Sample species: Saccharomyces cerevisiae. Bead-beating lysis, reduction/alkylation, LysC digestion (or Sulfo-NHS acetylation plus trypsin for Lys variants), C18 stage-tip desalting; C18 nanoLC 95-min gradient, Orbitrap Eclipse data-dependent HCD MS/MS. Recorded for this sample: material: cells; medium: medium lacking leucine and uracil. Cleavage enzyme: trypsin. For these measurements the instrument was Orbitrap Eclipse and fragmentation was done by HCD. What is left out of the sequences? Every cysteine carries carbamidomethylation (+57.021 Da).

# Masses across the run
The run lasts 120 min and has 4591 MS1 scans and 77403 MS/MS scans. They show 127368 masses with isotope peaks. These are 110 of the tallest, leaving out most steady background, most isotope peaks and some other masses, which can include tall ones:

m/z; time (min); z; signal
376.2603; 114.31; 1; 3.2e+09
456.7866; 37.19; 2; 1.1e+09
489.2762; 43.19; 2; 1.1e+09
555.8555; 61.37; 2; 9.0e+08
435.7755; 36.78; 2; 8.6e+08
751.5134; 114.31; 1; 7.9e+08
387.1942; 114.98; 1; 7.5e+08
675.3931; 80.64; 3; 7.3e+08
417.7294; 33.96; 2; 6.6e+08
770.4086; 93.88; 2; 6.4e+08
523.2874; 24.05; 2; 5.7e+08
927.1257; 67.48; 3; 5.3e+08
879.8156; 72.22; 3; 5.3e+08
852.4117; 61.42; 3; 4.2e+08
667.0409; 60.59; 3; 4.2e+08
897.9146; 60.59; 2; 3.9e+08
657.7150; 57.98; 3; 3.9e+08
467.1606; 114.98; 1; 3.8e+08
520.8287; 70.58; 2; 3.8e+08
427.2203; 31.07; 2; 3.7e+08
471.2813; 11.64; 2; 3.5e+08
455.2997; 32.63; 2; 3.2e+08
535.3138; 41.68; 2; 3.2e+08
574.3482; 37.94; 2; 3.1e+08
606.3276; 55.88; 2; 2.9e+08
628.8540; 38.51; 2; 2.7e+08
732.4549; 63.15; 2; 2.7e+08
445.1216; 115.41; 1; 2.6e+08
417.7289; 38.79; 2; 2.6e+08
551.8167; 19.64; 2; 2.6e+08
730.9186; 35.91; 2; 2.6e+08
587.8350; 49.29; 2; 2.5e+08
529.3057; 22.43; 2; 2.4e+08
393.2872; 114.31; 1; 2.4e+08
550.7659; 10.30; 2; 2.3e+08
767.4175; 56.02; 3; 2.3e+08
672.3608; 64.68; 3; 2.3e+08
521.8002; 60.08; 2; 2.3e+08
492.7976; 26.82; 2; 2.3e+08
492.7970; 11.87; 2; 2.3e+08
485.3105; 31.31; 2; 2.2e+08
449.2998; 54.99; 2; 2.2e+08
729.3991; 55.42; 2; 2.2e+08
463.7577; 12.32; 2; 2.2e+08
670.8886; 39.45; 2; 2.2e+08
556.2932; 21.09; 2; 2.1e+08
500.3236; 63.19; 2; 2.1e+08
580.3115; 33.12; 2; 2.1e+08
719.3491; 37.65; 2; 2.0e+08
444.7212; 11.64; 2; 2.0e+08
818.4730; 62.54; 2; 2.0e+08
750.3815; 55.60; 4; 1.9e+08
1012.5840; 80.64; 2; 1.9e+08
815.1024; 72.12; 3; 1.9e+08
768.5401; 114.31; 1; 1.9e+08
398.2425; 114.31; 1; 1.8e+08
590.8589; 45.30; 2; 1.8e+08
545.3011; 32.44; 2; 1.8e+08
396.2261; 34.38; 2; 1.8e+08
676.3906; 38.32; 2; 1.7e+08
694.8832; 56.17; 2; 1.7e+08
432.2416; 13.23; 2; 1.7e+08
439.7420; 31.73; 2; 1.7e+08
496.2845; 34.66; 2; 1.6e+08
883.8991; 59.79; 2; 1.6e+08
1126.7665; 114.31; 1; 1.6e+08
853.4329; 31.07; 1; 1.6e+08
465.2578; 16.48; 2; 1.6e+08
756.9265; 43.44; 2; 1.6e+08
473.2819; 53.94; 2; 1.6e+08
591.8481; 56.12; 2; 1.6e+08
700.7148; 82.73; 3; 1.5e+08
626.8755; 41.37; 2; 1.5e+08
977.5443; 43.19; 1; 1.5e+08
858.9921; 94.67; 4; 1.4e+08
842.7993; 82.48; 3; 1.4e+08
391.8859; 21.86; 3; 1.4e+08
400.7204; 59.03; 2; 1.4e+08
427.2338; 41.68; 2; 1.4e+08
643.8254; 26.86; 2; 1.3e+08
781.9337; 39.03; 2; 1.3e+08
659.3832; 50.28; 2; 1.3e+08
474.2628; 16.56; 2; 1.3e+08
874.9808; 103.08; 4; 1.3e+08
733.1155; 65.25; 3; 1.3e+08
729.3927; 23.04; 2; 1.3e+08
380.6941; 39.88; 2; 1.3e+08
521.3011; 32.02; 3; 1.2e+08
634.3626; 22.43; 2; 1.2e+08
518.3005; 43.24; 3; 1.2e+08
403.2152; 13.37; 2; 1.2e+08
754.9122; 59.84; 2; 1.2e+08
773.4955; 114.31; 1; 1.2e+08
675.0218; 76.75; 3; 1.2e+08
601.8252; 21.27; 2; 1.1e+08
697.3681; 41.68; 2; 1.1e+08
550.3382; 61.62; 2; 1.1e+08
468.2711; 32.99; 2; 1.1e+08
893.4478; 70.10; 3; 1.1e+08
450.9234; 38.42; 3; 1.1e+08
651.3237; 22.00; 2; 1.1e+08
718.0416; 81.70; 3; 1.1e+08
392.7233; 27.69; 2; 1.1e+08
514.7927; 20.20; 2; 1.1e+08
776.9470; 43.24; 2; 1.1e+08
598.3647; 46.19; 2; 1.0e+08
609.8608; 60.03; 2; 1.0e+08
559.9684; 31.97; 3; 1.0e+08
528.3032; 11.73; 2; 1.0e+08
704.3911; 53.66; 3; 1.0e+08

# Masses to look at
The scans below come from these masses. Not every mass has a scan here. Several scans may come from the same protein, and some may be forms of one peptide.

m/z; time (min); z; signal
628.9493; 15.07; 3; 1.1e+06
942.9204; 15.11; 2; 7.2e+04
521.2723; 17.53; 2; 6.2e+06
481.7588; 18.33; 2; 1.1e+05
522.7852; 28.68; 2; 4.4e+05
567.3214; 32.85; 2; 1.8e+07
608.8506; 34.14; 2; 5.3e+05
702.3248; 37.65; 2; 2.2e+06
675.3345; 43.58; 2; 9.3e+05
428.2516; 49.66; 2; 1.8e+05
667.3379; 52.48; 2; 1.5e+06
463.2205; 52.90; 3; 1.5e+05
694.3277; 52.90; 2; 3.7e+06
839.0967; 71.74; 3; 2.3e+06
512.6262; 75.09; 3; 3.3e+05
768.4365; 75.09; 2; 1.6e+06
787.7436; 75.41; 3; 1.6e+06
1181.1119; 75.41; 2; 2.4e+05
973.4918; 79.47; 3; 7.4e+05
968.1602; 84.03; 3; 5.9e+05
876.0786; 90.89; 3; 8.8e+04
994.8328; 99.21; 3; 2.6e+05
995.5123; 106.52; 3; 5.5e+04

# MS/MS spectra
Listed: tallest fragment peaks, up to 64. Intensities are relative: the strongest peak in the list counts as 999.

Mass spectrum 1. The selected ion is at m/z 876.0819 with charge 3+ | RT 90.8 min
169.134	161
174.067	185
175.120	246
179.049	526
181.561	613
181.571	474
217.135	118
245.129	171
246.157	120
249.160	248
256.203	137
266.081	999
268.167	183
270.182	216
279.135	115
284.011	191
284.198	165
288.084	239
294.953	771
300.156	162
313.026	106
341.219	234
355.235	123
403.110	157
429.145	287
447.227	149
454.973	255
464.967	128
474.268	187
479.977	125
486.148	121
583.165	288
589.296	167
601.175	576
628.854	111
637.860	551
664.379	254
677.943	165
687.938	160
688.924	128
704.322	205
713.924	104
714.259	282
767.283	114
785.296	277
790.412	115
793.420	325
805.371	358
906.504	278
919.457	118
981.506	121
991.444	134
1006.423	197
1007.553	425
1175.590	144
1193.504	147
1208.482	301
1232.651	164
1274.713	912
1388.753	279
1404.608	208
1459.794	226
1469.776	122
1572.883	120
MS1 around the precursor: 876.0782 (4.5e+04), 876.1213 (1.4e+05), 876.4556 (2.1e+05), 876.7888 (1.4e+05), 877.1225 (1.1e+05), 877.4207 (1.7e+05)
Labelled peaks: none made
Top hit: unknown

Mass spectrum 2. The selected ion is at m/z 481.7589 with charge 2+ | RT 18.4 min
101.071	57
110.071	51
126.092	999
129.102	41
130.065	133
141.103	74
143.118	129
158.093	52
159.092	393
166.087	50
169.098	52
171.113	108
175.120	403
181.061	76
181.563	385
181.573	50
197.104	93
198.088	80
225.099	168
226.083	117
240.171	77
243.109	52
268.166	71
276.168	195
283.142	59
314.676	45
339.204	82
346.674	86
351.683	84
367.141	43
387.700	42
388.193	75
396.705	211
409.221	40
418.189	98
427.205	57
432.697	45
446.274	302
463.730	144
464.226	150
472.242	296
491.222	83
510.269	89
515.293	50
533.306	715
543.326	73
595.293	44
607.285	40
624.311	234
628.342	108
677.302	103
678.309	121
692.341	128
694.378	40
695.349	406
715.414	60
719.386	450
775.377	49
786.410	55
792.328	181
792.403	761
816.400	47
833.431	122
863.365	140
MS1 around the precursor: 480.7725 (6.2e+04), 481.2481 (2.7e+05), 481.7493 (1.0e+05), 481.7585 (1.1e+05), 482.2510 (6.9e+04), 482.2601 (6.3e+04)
Labelled peaks: imm. K(ac)-NH3 (126.092), a1 (143.118), y1-NH3 (158.093), y1 (175.120), a2 (240.171), b2 (268.166), int. PAN (283.142), b3 (339.204), y7-H2O++ (387.700), y7-NH3++ (388.193), y7++ (396.705), y3 (409.221), y4 (510.269), y5-NH3 (607.285), y5 (624.311), y6 (695.349), y7-NH3 (775.377), y7 (792.403)
Top hit: K[Acetyl]PANTSFR
P(correct): 85%
Alternative assignments: [Acetyl]-KPANTSFR [15%]
The doubt is over which residue is modified.
Source protein: Phospholipid-transporting ATPase accessory subunit CRF1 (YNR048W, P53740)

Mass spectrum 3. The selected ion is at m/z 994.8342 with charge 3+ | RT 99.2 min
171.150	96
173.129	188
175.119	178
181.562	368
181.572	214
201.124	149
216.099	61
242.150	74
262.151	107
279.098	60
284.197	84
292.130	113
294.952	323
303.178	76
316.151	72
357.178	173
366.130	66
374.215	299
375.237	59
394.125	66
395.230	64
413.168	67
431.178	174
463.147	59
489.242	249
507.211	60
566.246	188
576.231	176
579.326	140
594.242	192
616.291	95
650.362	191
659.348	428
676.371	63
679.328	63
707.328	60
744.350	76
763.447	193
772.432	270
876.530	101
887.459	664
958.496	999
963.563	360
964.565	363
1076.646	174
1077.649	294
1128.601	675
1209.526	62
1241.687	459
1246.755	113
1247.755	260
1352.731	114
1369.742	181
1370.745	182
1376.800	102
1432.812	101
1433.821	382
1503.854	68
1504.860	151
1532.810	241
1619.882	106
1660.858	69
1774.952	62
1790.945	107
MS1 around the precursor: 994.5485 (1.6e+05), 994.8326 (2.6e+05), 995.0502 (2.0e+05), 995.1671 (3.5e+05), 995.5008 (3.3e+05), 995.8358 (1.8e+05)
Labelled peaks: a2 (173.129), y1 (175.119), b2 (201.124), int. SQ (216.099), int. LQ (242.150), int. DY (279.098), int. LK[Acetyl] (284.197), int. QY (292.130), y2 (303.178), b3 (316.151), int. DLQ (357.178), y3 (374.215), int. DDY (394.125), b4-H2O (413.168), b4 (431.178), y4 (489.242), int. LDDY (507.211), a5 (566.246), b5-H2O (576.231), b5 (594.242), y5 (659.348), y11-H2O++ (676.371), a6 (679.328), b6 (707.328), y6 (772.432), y7 (887.459), y8 (958.496), y9 (1128.601), b11 (1209.526), y10 (1241.687), y11 (1369.742), y11 M+1 (1370.745), y12 (1532.810), y13 (1660.858)
Top hit: SLDDYISQATDLQYQLK[Acetyl]ADIK[Acetyl]DAQR
P(correct): 90%
Alternative assignments: nothing close
Source protein: Protein SSO2 (SSO2, P39926)

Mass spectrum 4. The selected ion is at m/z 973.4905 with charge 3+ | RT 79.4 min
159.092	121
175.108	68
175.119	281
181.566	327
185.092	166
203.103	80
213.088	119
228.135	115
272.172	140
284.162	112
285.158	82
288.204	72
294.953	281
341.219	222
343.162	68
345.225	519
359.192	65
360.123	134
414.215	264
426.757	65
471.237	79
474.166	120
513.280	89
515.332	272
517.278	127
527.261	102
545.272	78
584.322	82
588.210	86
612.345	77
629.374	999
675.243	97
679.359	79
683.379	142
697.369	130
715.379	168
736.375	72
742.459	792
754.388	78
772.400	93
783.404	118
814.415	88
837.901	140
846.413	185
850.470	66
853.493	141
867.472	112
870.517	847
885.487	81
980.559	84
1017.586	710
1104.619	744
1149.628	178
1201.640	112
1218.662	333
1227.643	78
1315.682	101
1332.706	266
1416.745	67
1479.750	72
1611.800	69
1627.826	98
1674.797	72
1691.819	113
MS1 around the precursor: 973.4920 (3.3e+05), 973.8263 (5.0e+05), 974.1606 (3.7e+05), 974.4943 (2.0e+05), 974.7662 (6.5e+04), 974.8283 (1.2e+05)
Labelled peaks: imm. W (159.092), a2 (175.108), y1 (175.119), b2-H2O (185.092), b2 (203.103), int. DP (213.088), int. K[Acetyl]G (228.135), b3-H2O (284.162), int. NK[Acetyl] (285.158), y2 (288.204), int. K[Acetyl]GL (341.219), int. IND (343.162), y3 (345.225), b4 (359.192), int. PDM[Oxidation] (360.123), int. GWK[Acetyl] (414.215), int. GWK[Acetyl]G (471.237), int. PDM[Oxidation]N (474.166), int. VGWK[Acetyl] (513.280), y4 (515.332), a5 (517.278), b5-H2O (527.261), b5 (545.272), int. PDM[Oxidation]NN (588.210), y5-NH3 (612.345), y5 (629.374), int. PDM[Oxidation]NNS (675.243), b6-H2O (697.369), b6 (715.379), y6 (742.459), b7-H2O (754.388), b7 (772.400), y14-CH4SO++ (814.415), y14-NH3++ (837.901), y14++ (846.413), y7-NH3 (853.493), b8-H2O (867.472), y7 (870.517), b8 (885.487), b9-H2O (980.559), y8 (1017.586), y9 (1104.619), y10-NH3 (1201.640), y10 (1218.662), b11 (1227.643), y11-NH3 (1315.682), y11 (1332.706), y12 (1479.750), y14-CH4SO (1627.826), y14-NH3 (1674.797), y14 (1691.819)
Top hit: TTVGWK[Acetyl]GLINDPDM[Oxidation]NNSFQINK[Acetyl]GLR
P(correct): 90%
Alternative assignments: nothing close
Source protein: Phospho-2-dehydro-3-deoxyheptonate aldolase, phenylalanine-inhibited (ARO3, P14843)

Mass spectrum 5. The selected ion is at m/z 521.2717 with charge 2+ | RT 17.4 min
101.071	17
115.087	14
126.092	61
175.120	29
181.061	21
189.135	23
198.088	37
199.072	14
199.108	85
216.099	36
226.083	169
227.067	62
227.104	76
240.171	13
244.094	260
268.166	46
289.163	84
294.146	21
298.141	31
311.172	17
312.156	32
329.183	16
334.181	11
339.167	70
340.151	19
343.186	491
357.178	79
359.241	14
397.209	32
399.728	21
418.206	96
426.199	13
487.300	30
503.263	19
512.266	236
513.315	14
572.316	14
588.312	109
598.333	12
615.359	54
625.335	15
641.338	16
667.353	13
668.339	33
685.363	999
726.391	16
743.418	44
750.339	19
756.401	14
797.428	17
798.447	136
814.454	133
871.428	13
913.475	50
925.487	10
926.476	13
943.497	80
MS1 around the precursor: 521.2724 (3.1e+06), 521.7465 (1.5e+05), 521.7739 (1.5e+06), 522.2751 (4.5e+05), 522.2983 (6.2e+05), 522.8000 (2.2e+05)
Labelled peaks: a1 (101.071), imm. K(ac)-NH3 (126.092), y1 (175.120), a2 (216.099), b2-H2O (226.083), b2-NH3 (227.067), int. PK[Acetyl]-CO (240.171), b2 (244.094), int. PK[Acetyl] (268.166), y3 (289.163), a3 (329.183), y6-H2O++ (334.181), b3-H2O (339.167), b3-NH3 (340.151), y6++ (343.186), b3 (357.178), int. PK[Acetyl]E (397.209), y7++ (399.728), y4 (418.206), precursor-H2O++ (512.266), y5 (588.312), y6-H2O (667.353), y6-NH3 (668.339), y6 (685.363), y7 (798.447), y8 (913.475)
Top hit: QDIPK[Acetyl]EGGR
P(correct): 99%
Alternative assignments: nothing close
Source protein: Phospho-2-dehydro-3-deoxyheptonate aldolase, phenylalanine-inhibited (ARO3, P14843)

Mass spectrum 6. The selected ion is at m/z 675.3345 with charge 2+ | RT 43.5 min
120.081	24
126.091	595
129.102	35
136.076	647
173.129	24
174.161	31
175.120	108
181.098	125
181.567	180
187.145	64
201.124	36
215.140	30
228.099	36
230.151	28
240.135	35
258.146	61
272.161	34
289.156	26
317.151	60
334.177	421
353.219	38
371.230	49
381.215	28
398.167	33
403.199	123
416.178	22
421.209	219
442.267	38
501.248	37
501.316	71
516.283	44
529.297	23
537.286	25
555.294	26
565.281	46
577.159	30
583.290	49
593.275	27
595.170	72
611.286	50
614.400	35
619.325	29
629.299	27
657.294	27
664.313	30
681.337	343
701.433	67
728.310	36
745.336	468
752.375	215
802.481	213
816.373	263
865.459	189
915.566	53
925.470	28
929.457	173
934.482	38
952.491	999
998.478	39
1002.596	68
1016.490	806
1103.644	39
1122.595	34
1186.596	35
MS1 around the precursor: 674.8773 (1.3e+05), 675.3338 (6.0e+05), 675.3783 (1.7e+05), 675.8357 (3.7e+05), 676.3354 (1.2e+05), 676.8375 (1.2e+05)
Labelled peaks: imm. K(ac)-NH3 (126.091), imm. Y (136.076), int. SL-CO (173.129), y1 (175.120), int. SL (201.124), int. K[Acetyl]S-CO (230.151), int. K[Acetyl]S-H2O (240.135), int. K[Acetyl]S (258.146), int. SLA (272.161), b2-NH3 (317.151), b2 (334.177), int. K[Acetyl]SL-H2O (353.219), int. K[Acetyl]SL (371.230), b3-H2O (403.199), b3 (421.209), int. K[Acetyl]SLA (442.267), y3 (501.248), b4-H2O (516.283), y5-CH4SO (681.337), y5-NH3 (728.310), y5 (745.336), y6-CH4SO (752.375), y6 (816.373), y7-CH4SO (865.459), y7 (929.457), y8-CH4SO (952.491), y8-H2O (998.478), y8 (1016.490), y9-CH4SO (1122.595), y9 (1186.596)
Top hit: YK[Acetyl]SLAPM[Oxidation]YYR
P(correct): 99%
Alternative assignments: nothing close
Source protein: GTP-binding protein YPT52 (YPT52, P36018)

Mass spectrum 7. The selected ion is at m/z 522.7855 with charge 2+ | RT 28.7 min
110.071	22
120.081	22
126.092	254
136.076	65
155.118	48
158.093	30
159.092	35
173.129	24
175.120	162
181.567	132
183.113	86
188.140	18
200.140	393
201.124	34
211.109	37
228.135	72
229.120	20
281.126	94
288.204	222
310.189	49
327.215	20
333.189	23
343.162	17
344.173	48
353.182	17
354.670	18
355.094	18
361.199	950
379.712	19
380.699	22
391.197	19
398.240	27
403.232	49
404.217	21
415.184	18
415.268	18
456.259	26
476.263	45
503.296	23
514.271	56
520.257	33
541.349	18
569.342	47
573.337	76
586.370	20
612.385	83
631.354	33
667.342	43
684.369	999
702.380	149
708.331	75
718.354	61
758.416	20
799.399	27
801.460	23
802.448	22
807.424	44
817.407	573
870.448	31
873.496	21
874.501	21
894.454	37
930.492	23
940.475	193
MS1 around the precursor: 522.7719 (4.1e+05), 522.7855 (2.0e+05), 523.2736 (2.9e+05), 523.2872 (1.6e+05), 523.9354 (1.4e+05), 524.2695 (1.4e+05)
Labelled peaks: imm. K(ac)-NH3 (126.092), y1-NH3 (158.093), imm. W (159.092), y1 (175.120), b2-NH3 (310.189), b2 (327.215), y2-NH3 (344.173), y2 (361.199), precursor-NH3++ (514.271), a4 (541.349), b4 (569.342), b5-NH3 (667.342), b5 (684.369), y5 (718.354), b6 (870.448)
Top hit: K[Acetyl]RLEDWR
P(correct): 98%
Alternative assignments: nothing close
Source protein: Phospho-2-dehydro-3-deoxyheptonate aldolase, phenylalanine-inhibited (ARO3, P14843) (or a close relative)

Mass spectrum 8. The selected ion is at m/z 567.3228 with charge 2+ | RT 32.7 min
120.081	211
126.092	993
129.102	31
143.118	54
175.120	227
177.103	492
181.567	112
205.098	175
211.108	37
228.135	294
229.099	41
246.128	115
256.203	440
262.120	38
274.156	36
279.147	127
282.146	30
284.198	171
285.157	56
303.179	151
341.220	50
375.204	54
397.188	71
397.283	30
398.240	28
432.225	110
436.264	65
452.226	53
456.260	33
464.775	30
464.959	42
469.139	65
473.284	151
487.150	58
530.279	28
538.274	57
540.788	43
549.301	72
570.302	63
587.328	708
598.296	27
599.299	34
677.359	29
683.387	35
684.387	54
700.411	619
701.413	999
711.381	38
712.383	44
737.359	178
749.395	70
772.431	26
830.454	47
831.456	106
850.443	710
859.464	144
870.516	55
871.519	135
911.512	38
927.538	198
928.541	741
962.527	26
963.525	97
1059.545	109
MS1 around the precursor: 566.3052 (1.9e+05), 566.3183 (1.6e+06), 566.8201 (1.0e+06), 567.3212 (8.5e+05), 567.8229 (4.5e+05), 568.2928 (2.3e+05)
Labelled peaks: imm. K(ac)-NH3 (126.092), a1 (143.118), y1 (175.120), a2 (256.203), b2 (284.198), b3 (397.283), y3 (452.226), y5 (737.359), y6 (850.443), y7 (963.525)
Top hit: K[Acetyl]ILK[Acetyl]DYNR
P(correct): 90%
Alternative assignments: nothing close
Source protein: Protein CAF130 (CAF130, P53280)

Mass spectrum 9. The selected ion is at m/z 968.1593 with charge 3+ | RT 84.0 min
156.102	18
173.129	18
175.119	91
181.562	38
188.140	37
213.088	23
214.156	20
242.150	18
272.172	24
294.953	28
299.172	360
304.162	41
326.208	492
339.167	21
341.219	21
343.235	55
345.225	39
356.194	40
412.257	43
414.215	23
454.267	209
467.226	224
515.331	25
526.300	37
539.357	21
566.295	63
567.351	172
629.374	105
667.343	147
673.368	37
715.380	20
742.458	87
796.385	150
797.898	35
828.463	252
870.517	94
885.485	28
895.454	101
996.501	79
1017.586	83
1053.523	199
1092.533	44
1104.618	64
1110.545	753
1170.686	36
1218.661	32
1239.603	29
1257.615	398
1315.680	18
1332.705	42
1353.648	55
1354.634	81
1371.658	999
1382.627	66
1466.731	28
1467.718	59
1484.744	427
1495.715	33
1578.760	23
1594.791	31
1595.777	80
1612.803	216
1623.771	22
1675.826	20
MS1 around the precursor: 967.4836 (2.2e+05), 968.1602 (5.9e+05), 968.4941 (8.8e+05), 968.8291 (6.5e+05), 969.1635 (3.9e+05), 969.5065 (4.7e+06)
Labelled peaks: y1 (175.119), y3 (345.225), y4 (515.331), y5 (629.374), b6 (715.380), y6 (742.458), y7 (870.517), b8 (885.485), y8 (1017.586), y9 (1104.618), y10 (1218.661), y11-NH3 (1315.680), y11 (1332.705), y13 (1578.760), y14 (1675.826)
Top hit: TTVGWK[Acetyl]GLINDPDMNNSFQINK[Acetyl]GLR
P(correct): 30%
Alternative assignments: nothing close
Source protein: Phospho-2-dehydro-3-deoxyheptonate aldolase, phenylalanine-inhibited (ARO3, P14843), if the peptide is right

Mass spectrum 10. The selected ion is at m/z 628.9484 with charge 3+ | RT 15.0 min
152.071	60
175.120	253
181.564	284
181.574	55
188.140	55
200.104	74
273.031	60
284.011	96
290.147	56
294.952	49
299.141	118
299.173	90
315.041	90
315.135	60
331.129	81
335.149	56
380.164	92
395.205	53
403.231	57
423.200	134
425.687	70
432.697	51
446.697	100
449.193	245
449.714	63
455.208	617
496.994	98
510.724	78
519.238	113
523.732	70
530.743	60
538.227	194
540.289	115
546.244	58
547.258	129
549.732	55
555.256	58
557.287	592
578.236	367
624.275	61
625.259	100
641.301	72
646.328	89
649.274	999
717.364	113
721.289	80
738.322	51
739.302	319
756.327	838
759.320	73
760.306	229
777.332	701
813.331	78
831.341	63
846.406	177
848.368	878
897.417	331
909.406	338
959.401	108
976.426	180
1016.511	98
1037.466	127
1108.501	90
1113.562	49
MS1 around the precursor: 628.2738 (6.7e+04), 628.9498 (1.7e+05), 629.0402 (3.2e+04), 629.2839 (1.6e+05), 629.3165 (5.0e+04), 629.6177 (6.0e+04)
Labelled peaks: y1 (175.120), int. QA (200.104), int. K[Acetyl]Q (299.173), y2 (335.149), y6-H2O++ (380.164), a4 (395.205), b4 (423.200), b8-NH3++ (446.697), y3 (449.193), b8++ (455.208), b9-NH3++ (510.724), b9++ (519.238), b5 (538.227), b10-NH3++ (546.244), y4 (578.236), b6 (625.259), y5 (649.274), b7-H2O (721.289), b7 (739.302), y6-H2O (759.320), y6-NH3 (760.306), y6 (777.332), y7-NH3 (831.341), y7 (848.368), b8 (909.406), y8-NH3 (959.401), y8 (976.426), b9 (1037.466), b10 (1108.501)
Top hit: DGLHDSNK[Acetyl]QAQAENCR
P(correct): 99%
Alternative assignments: nothing close
Source protein: Protein SSO2 (SSO2, P39926)

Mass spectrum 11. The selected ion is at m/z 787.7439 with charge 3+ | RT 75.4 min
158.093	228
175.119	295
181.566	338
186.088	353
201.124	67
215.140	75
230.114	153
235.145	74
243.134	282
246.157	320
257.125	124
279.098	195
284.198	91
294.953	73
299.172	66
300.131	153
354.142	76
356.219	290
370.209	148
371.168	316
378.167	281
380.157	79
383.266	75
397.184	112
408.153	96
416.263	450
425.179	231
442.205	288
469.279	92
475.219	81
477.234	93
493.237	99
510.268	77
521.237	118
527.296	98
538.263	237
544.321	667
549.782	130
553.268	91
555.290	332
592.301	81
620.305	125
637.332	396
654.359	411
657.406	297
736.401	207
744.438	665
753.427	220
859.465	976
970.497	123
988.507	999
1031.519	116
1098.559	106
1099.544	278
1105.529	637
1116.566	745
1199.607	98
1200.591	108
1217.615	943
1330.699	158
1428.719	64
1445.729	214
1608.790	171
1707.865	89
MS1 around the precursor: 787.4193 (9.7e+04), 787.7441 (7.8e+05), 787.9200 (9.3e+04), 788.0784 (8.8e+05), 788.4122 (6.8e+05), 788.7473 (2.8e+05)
Labelled peaks: a2 (158.093), y1 (175.119), b2 (186.088), int. SL (201.124), int. IT (215.140), int. TQ (230.114), y2 (246.157), int. ANA (257.125), int. YD (279.098), int. ALV (284.198), int. QK[Acetyl] (299.172), b3 (300.131), b4-NH3 (354.142), int. QK[Acetyl]A (370.209), b4 (371.168), int. VYD (378.167), int. ALVV (383.266), y3 (416.263), b5-NH3 (425.179), b5 (442.205), int. VVYD (477.234), y4-NH3 (527.296), b6-NH3 (538.263), y4 (544.321), y9-H2O++ (549.782), b6 (555.290), b7-NH3 (637.332), b7 (654.359), y5 (657.406), b8-NH3 (736.401), y6 (744.438), b8 (753.427), y7 (859.465), y8-H2O (970.497), y8 (988.507), b10 (1031.519), y9-H2O (1098.559), y9-NH3 (1099.544), y9 (1116.566), y10-H2O (1199.607), y10-NH3 (1200.591), y10 (1217.615), y11 (1330.699), y12 (1445.729), y13 (1608.790), y14 (1707.865)
Top hit: NANAALVVYDITQEDSLQK[Acetyl]AR
P(correct): 99%
Alternative assignments: nothing close
Source protein: GTP-binding protein YPT52 (YPT52, P36018)

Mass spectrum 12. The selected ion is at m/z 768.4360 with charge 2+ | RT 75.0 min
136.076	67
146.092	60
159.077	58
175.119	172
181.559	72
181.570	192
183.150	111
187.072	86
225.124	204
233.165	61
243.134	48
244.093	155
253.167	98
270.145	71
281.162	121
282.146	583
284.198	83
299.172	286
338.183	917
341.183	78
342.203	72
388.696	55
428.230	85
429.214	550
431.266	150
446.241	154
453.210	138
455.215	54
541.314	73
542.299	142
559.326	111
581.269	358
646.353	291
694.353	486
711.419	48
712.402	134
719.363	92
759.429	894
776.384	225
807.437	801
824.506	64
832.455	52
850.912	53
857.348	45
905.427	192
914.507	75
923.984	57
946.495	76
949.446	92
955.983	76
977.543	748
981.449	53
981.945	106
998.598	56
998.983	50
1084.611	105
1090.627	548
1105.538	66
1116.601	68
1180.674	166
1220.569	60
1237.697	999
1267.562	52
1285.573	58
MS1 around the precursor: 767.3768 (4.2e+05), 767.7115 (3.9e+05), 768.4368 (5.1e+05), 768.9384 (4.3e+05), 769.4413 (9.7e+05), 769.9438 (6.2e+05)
Labelled peaks: imm. Y (136.076), y1 (175.119), int. QD (244.093), b2-H2O (281.162), b2-NH3 (282.146), int. LK[Acetyl] (284.198), b2 (299.172), y2 (338.183), b3-H2O (428.230), b3-NH3 (429.214), int. K[Acetyl]FL (431.266), b3 (446.241), y3 (453.210), b4-H2O (541.314), b4-NH3 (542.299), b4 (559.326), y4 (581.269), y5 (694.353), b5-H2O (711.419), b5-NH3 (712.402), precursor-H2O++ (759.429), y6 (807.437), b6-H2O (824.506), y7 (977.543), y8 (1090.627), b9-H2O (1180.674), y9 (1237.697)
Top hit: QK[Acetyl]FLK[Acetyl]LIQDYR
P(correct): 90%
Alternative assignments: nothing close
Source protein: Protein SSO2 (SSO2, P39926)

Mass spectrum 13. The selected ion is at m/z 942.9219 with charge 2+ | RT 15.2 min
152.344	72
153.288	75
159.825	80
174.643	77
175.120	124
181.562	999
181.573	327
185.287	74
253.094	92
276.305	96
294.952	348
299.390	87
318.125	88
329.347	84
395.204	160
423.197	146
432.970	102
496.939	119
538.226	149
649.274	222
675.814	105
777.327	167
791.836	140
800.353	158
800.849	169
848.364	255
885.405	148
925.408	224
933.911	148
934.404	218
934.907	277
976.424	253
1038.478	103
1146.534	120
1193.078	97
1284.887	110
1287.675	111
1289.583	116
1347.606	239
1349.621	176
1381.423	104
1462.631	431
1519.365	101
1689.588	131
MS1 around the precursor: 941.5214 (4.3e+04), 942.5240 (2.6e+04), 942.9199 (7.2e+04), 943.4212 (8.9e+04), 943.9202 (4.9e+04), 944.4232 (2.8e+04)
The same neutral mass as scan 10, in a different charge state and at about the same time. Shared peaks include scan 10's b4, b5, y1, y5, y6, y7 and y8.
Labelled peaks: y1 (175.120), int. HD (253.094), y2-NH3 (318.125), a4 (395.204), b4 (423.197), b5 (538.226), y5 (649.274), y6 (777.327), y13-NH3++ (791.836), y13++ (800.353), y13++ M+1 (800.849), y7 (848.364), y15++ (885.405), precursor-H2O++ (933.911), precursor-NH3++ (934.404), precursor-NH3++ M+1 (934.907), y8 (976.424), y9 (1146.534), b12-H2O (1289.583), y11 (1347.606), y12 (1462.631)
Top hit: DGLHDSNK[Acetyl]QAQAENCR
P(correct): 99%
Alternative assignments: nothing close
Source protein: Protein SSO2 (SSO2, P39926)

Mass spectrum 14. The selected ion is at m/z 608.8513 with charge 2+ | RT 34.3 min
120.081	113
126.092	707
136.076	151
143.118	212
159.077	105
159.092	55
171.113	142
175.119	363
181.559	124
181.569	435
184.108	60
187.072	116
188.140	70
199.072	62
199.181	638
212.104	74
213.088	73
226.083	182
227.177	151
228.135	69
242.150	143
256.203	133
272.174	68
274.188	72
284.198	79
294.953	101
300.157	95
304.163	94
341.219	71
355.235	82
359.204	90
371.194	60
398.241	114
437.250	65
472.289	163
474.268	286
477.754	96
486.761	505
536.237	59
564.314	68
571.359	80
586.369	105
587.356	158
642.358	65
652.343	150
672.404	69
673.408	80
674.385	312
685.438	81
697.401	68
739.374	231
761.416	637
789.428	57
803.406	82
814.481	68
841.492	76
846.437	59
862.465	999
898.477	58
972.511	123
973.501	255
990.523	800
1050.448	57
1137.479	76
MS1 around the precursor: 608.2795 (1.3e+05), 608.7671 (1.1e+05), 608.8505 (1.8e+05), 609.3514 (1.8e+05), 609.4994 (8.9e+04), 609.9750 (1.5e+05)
Labelled peaks: imm. K(ac)-NH3 (126.092), imm. K(ac) (143.118), y1 (175.119), a2 (199.181), b2 (227.177), int. IQ (242.150), int. LK[Acetyl]-CO (256.203), int. LK[Acetyl] (284.198), int. K[Acetyl]E (300.157), y2 (304.163), b3 (355.235), y3 (474.268), y8-H2O++ (486.761), y4 (587.356), y5 (674.385), y6 (761.416), y7 (862.465), y8-H2O (972.511), y8-NH3 (973.501), y8 (990.523)
Top hit: LIQTSSLK[Acetyl]ER
P(correct): 99%
Alternative assignments: nothing close
Source protein: Protein CAF130 (CAF130, P53280)

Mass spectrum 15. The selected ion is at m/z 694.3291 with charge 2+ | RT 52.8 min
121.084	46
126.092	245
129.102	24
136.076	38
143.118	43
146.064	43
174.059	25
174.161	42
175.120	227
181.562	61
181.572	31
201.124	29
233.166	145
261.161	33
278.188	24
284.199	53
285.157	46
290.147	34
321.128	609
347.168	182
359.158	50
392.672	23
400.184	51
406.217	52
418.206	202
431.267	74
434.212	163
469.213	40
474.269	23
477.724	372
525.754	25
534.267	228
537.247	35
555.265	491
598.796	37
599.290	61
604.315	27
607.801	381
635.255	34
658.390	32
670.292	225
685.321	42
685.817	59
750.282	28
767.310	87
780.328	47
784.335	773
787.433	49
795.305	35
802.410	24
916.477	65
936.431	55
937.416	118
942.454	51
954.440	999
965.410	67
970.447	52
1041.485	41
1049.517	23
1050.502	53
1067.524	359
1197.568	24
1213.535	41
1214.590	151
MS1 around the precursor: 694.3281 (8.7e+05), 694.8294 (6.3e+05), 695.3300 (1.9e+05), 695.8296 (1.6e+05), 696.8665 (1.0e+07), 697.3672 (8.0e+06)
Labelled peaks: imm. K(ac)-NH3 (126.092), imm. K(ac) (143.118), a1 (146.064), b1 (174.059), y1 (175.120), int. FI-CO (233.166), int. FI (261.161), int. IK[Acetyl] (284.199), int. K[Acetyl]N (285.157), y2 (290.147), b2 (321.128), y3 (347.168), y7++ (392.672), int. K[Acetyl]ND (400.184), a3 (406.217), y4 (418.206), int. FIK[Acetyl] (431.267), b3 (434.212), y8-NH3++ (469.213), y8++ (477.724), y9-NH3++ (525.754), y9++ (534.267), int. K[Acetyl]NDH (537.247), y5 (555.265), y10-H2O++ (598.796), y10-NH3++ (599.290), b4 (604.315), y10++ (607.801), y6 (670.292), precursor-H2O++ (685.321), precursor-NH3++ (685.817), y7-NH3 (767.310), y7 (784.335), y8-H2O (936.431), y8-NH3 (937.416), a7 (942.454), y8 (954.440), b7 (970.447), b8 (1041.485), y9-H2O (1049.517), y9-NH3 (1050.502), y9 (1067.524), y10-NH3 (1197.568), b10 (1213.535), y10 (1214.590)
Top hit: [Acetyl]-MFIK[Acetyl]NDHAGDR
P(correct): 99%
Alternative assignments: nothing close
Source protein: Phospho-2-dehydro-3-deoxyheptonate aldolase, phenylalanine-inhibited (ARO3, P14843)

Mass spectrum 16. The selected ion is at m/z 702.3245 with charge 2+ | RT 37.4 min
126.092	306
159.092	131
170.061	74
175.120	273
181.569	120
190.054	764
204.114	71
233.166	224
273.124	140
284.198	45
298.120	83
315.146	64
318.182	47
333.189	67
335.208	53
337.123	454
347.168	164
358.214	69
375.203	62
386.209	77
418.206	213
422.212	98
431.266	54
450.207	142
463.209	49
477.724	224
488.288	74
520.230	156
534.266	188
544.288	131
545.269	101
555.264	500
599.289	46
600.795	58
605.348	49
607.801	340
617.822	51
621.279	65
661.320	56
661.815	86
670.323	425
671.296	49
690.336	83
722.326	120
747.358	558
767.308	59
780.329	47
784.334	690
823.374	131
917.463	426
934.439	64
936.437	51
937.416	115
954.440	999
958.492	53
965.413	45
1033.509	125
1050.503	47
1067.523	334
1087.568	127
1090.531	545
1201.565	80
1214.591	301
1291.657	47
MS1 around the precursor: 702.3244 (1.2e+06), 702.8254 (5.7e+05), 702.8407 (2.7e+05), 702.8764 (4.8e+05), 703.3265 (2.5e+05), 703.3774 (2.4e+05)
Against scan 15, the neutral mass is about 15.99 Da heavier. Shared peaks include that scan's y5, y7, y8, y8++, y9, y9++, y10 and y10++. Moved by the same mass: that scan's b1 to 190.054, b2 to 337.123, b3 to 450.207.
Labelled peaks: imm. K(ac)-NH3 (126.092), y1 (175.120), b1 (190.054), b2-CH4SO (273.124), int. IK[Acetyl] (284.198), b2 (337.123), y3 (347.168), b3-CH4SO (386.209), y4 (418.206), a3 (422.212), int. FIK[Acetyl] (431.266), b3 (450.207), y8++ (477.724), y9++ (534.266), y5 (555.264), y10-NH3++ (599.289), y10++ (607.801), precursor-CH4SO++ (670.323), y7-NH3 (767.308), y7 (784.334), y8-H2O (936.437), y8-NH3 (937.416), y8 (954.440), y9-NH3 (1050.503), y9 (1067.523), y10 (1214.591)
Top hit: [Acetyl]-M[Oxidation]FIK[Acetyl]NDHAGDR
P(correct): 99%
Alternative assignments: nothing close
Source protein: Phospho-2-dehydro-3-deoxyheptonate aldolase, phenylalanine-inhibited (ARO3, P14843)
Probably mixed in: WQGPLTTSAQCR [z=2] - b2 (315.146), y3 (463.209), y5 (621.279), y6 (722.326), y7 (823.374), y9 (1033.509), y10 (1090.531)

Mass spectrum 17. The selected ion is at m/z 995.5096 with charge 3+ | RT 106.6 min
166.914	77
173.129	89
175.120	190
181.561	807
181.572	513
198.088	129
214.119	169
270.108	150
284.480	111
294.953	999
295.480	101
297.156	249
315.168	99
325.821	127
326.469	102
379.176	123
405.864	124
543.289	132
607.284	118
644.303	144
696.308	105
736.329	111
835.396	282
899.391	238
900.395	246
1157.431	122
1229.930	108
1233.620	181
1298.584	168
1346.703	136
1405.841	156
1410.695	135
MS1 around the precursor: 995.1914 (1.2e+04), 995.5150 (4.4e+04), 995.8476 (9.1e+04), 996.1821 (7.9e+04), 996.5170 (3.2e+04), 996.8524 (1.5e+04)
Labelled peaks: none made
Top hit: unknown

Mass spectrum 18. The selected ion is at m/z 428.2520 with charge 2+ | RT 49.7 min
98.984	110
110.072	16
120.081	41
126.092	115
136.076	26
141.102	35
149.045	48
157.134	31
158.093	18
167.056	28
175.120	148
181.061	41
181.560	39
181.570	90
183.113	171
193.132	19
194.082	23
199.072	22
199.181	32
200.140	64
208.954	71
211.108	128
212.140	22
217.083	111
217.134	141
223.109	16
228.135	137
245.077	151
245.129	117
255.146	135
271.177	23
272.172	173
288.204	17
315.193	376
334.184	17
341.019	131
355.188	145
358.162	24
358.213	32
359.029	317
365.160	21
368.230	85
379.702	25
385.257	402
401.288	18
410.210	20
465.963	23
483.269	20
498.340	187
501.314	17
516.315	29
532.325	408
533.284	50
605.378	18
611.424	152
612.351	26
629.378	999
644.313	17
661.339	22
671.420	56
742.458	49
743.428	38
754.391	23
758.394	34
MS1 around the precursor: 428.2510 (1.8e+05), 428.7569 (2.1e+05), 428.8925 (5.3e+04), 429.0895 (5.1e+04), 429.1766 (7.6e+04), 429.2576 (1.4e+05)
Labelled peaks: y1-NH3 (158.093), y1 (175.120), a2 (217.083), b2 (245.077), y2-NH3 (271.177), y2 (288.204), b3 (358.162), y3-NH3 (368.230), y3 (385.257), y4 (498.340), y5 (611.424)
Top hit: DEILPLR
P(correct): 99%
Alternative assignments: nothing close
Source protein: Mediator of RNA polymerase II transcription subunit 3 (PGD1, P40356)

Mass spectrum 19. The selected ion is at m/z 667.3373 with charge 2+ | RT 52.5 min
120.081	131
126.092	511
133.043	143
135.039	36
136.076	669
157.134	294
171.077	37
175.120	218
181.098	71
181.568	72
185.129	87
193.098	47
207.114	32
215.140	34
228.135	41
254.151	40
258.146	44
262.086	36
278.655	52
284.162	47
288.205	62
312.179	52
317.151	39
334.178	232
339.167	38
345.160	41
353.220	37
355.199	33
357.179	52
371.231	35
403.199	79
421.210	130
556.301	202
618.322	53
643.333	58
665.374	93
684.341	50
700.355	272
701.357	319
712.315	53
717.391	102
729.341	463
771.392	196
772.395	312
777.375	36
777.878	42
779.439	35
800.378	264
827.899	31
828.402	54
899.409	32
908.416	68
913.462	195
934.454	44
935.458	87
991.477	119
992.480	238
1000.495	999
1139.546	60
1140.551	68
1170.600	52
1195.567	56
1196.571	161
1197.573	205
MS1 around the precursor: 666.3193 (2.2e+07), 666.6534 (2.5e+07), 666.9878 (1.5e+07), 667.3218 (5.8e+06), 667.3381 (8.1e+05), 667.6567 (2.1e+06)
Relative to scan 6, the neutral mass is about 15.99 Da lighter. Shared peaks include that scan's b2, b3 and y1. Moved by the same mass: scan 6's y5 to 729.341, y6 to 800.378, y7 to 913.462, y8 to 1000.495, y9 to 1170.600.
Labelled peaks: imm. K(ac)-NH3 (126.092), imm. Y (136.076), y1 (175.120), b2-NH3 (317.151), b2 (334.178), int. K[Acetyl]SL-H2O (353.220), int. K[Acetyl]SL (371.231), b3-H2O (403.199), b3 (421.210), y5-NH3 (712.315), y5 (729.341), y6 (800.378), y7 (913.462), y8 (1000.495), y9 (1170.600)
Top hit: YK[Acetyl]SLAPMYYR
P(correct): 99%
Alternative assignments: nothing close
Source protein: GTP-binding protein YPT52 (YPT52, P36018)

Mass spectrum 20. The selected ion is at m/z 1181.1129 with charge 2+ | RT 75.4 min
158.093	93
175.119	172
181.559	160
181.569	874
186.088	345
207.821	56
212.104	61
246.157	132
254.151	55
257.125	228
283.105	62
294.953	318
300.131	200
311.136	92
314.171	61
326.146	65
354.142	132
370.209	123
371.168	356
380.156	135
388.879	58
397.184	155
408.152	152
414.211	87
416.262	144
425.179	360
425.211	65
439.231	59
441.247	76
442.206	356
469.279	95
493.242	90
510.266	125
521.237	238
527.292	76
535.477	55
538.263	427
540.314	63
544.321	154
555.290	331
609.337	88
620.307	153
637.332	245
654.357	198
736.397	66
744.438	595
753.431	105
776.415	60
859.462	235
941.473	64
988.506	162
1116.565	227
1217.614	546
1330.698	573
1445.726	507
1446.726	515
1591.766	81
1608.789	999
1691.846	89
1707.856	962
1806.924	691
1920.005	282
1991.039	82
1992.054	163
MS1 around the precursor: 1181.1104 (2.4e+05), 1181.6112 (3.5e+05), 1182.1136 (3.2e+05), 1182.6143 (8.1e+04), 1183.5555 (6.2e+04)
Same neutral mass as scan 11, in a different charge state and at about the same time. Recurring here: scan 11's y7, y8, y9, y10, y11, y12, y13 and y14.
Labelled peaks: a2 (158.093), y1 (175.119), b2 (186.088), y2 (246.157), int. ANA (257.125), b3-NH3 (283.105), b3 (300.131), b4-NH3 (354.142), int. QK[Acetyl]A (370.209), b4 (371.168), a5 (414.211), y3 (416.262), b5-NH3 (425.179), b5 (442.206), y4-NH3 (527.292), b6-NH3 (538.263), y4 (544.321), b6 (555.290), b7-NH3 (637.332), b7 (654.357), b8-NH3 (736.397), y6 (744.438), b8 (753.431), y7 (859.462), y8 (988.506), y9 (1116.565), y10 (1217.614), y11 (1330.698), y12 (1445.726), y12 M+1 (1446.726), y13-NH3 (1591.766), y13 (1608.789), y14 (1707.856), y15 (1806.924), y16 (1920.005), y17 (1991.039), y17 M+1 (1992.054)
Top hit: NANAALVVYDITQEDSLQK[Acetyl]AR
P(correct): 99%
Alternative assignments: nothing close
Source protein: GTP-binding protein YPT52 (YPT52, P36018)

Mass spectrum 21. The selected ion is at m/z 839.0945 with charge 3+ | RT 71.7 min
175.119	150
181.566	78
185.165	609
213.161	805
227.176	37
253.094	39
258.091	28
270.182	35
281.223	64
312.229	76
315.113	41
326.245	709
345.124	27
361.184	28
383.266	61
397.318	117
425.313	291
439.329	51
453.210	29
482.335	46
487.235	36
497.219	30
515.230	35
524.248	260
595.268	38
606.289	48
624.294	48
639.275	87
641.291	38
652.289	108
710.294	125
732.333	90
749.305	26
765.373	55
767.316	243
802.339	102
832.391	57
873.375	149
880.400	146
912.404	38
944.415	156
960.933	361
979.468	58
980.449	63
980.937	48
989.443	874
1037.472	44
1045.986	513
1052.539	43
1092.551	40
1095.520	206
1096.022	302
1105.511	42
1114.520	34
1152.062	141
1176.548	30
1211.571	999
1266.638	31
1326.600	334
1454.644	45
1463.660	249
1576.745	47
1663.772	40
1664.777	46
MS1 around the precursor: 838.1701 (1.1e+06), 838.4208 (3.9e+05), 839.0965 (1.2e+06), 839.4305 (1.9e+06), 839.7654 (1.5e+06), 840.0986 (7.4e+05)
Labelled peaks: y1 (175.119), a2 (185.165), b2 (213.161), int. HD (253.094), int. PC (258.091), int. VIG (270.182), int. VIV (312.229), int. GPC (315.113), b3 (326.245), int. PCS (345.124), y3 (361.184), int. IVIG (383.266), a4 (397.318), b4 (425.313), int. SLHD (453.210), y4 (524.248), int. PCSLH (595.268), y10++ (606.289), y5 (639.275), int. PCSLHD (710.294), y12++ (732.333), y6 (802.339), y14++ (832.391), y7 (873.375), y15++ (912.404), y8 (944.415), y16++ (960.933), y17-NH3++ (980.937), y17++ (989.443), y18-NH3++ (1037.472), y18++ (1045.986), y19++ (1095.520), y19++ M+1 (1096.022), y9 (1114.520), y20++ (1152.062), y10 (1211.571), y11 (1326.600), y12 (1463.660), y13 (1576.745), y14 (1663.772), y14 M+1 (1664.777)
Top hit: LVIVIGPCSLHDPK[Acetyl]AAYDYADR
P(correct): 99%
Alternative assignments: nothing close
Source protein: Phospho-2-dehydro-3-deoxyheptonate aldolase, phenylalanine-inhibited (ARO3, P14843)

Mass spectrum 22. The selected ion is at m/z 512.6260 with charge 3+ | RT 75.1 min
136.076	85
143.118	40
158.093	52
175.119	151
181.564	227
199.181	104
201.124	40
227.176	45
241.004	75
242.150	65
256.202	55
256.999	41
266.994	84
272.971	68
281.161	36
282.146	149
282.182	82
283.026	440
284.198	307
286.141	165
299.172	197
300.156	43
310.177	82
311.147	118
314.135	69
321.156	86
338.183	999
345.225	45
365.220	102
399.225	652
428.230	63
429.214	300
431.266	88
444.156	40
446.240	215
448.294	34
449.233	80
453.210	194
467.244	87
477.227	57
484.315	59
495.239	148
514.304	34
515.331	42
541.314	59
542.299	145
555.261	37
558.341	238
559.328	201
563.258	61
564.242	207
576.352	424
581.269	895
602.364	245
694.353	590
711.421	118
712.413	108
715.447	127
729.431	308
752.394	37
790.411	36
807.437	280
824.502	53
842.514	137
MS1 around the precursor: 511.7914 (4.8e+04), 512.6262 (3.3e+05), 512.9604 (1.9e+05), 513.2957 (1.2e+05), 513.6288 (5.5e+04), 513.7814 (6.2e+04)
Same neutral mass as scan 12, at another charge and at about the same time. Shared peaks include that scan's b3, b4, y1, y2, y3, y4, y5 and y6.
Labelled peaks: imm. Y (136.076), imm. K(ac) (143.118), y1-NH3 (158.093), y1 (175.119), int. LI-CO (199.181), int. LI (227.176), int. IQ (242.150), int. LK[Acetyl]-CO (256.202), b2-H2O (281.161), b2-NH3 (282.146), int. LK[Acetyl] (284.198), b2 (299.172), y2-NH3 (321.156), y2 (338.183), b5++ (365.220), b3-H2O (428.230), b3-NH3 (429.214), int. K[Acetyl]FL (431.266), b3 (446.240), y3 (453.210), b4-H2O (541.314), b4-NH3 (542.299), b4 (559.328), y4-H2O (563.258), y4-NH3 (564.242), y4 (581.269), y5 (694.353), b5-H2O (711.421), b5 (729.431), y6-NH3 (790.411), y6 (807.437), b6-H2O (824.502), b6 (842.514)
Top hit: QK[Acetyl]FLK[Acetyl]LIQDYR
P(correct): 75%
Alternative assignments: [Acetyl]-QKFLK[Acetyl]LIQDYR [5%]
The doubt is over which residue is modified.
Source protein: Protein SSO2 (SSO2, P39926)

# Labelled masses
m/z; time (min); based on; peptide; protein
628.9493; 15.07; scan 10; DGLHDSNK[Acetyl]QAQAENCR; SSO2
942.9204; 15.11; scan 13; DGLHDSNK[Acetyl]QAQAENCR; SSO2
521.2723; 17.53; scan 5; QDIPK[Acetyl]EGGR; ARO3
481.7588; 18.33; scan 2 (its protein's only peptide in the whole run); K[Acetyl]PANTSFR (site uncertain); YNR048W (rests on one peptide)
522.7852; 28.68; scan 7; K[Acetyl]RLEDWR; ARO3 (or a close relative)
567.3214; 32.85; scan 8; K[Acetyl]ILK[Acetyl]DYNR; CAF130
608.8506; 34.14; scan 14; LIQTSSLK[Acetyl]ER; CAF130
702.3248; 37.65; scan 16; [Acetyl]-M[Oxidation]FIK[Acetyl]NDHAGDR; ARO3
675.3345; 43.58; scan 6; YK[Acetyl]SLAPM[Oxidation]YYR; YPT52
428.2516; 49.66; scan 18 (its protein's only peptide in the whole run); DEILPLR; PGD1 (rests on one peptide)
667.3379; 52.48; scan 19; YK[Acetyl]SLAPMYYR; YPT52
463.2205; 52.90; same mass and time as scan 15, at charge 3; [Acetyl]-MFIK[Acetyl]NDHAGDR; ARO3
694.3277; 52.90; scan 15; [Acetyl]-MFIK[Acetyl]NDHAGDR; ARO3
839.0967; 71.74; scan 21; LVIVIGPCSLHDPK[Acetyl]AAYDYADR; ARO3
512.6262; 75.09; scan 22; QK[Acetyl]FLK[Acetyl]LIQDYR (site uncertain); SSO2
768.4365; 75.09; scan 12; QK[Acetyl]FLK[Acetyl]LIQDYR; SSO2
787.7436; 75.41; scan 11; NANAALVVYDITQEDSLQK[Acetyl]AR; YPT52
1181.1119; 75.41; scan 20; NANAALVVYDITQEDSLQK[Acetyl]AR; YPT52
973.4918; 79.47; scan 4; TTVGWK[Acetyl]GLINDPDM[Oxidation]NNSFQINK[Acetyl]GLR; ARO3
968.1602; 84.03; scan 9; TTVGWK[Acetyl]GLINDPDMNNSFQINK[Acetyl]GLR (only a guess); ARO3, if the peptide is right
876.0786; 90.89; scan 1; not assigned; -
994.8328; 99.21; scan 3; SLDDYISQATDLQYQLK[Acetyl]ADIK[Acetyl]DAQR; SSO2
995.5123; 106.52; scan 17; not assigned; -

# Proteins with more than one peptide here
- Scans 3, 10, 12, 13 and 22: 3 peptides of Protein SSO2 (SSO2, P39926). These scans cover residues 83-134 of its 295 residues.
- Scans 4, 5, 7, 15, 16 and 21: 5 peptides of Phospho-2-dehydro-3-deoxyheptonate aldolase, phenylalanine-inhibited (ARO3, P14843). These scans cover residues 1-18, 63-84, 109-133 and 323-331 of its 370 residues. 1 of the peptides could also come from a close relative. Scan 9 may belong here too.
- Scans 6, 11, 19 and 20: 2 peptides of GTP-binding protein YPT52 (YPT52, P36018). These scans cover residues 73-103 of its 234 residues.
- Scans 8 and 14: 2 peptides of Protein CAF130 (CAF130, P53280). These scans cover residues 90-99 and 208-215 of its 1122 residues.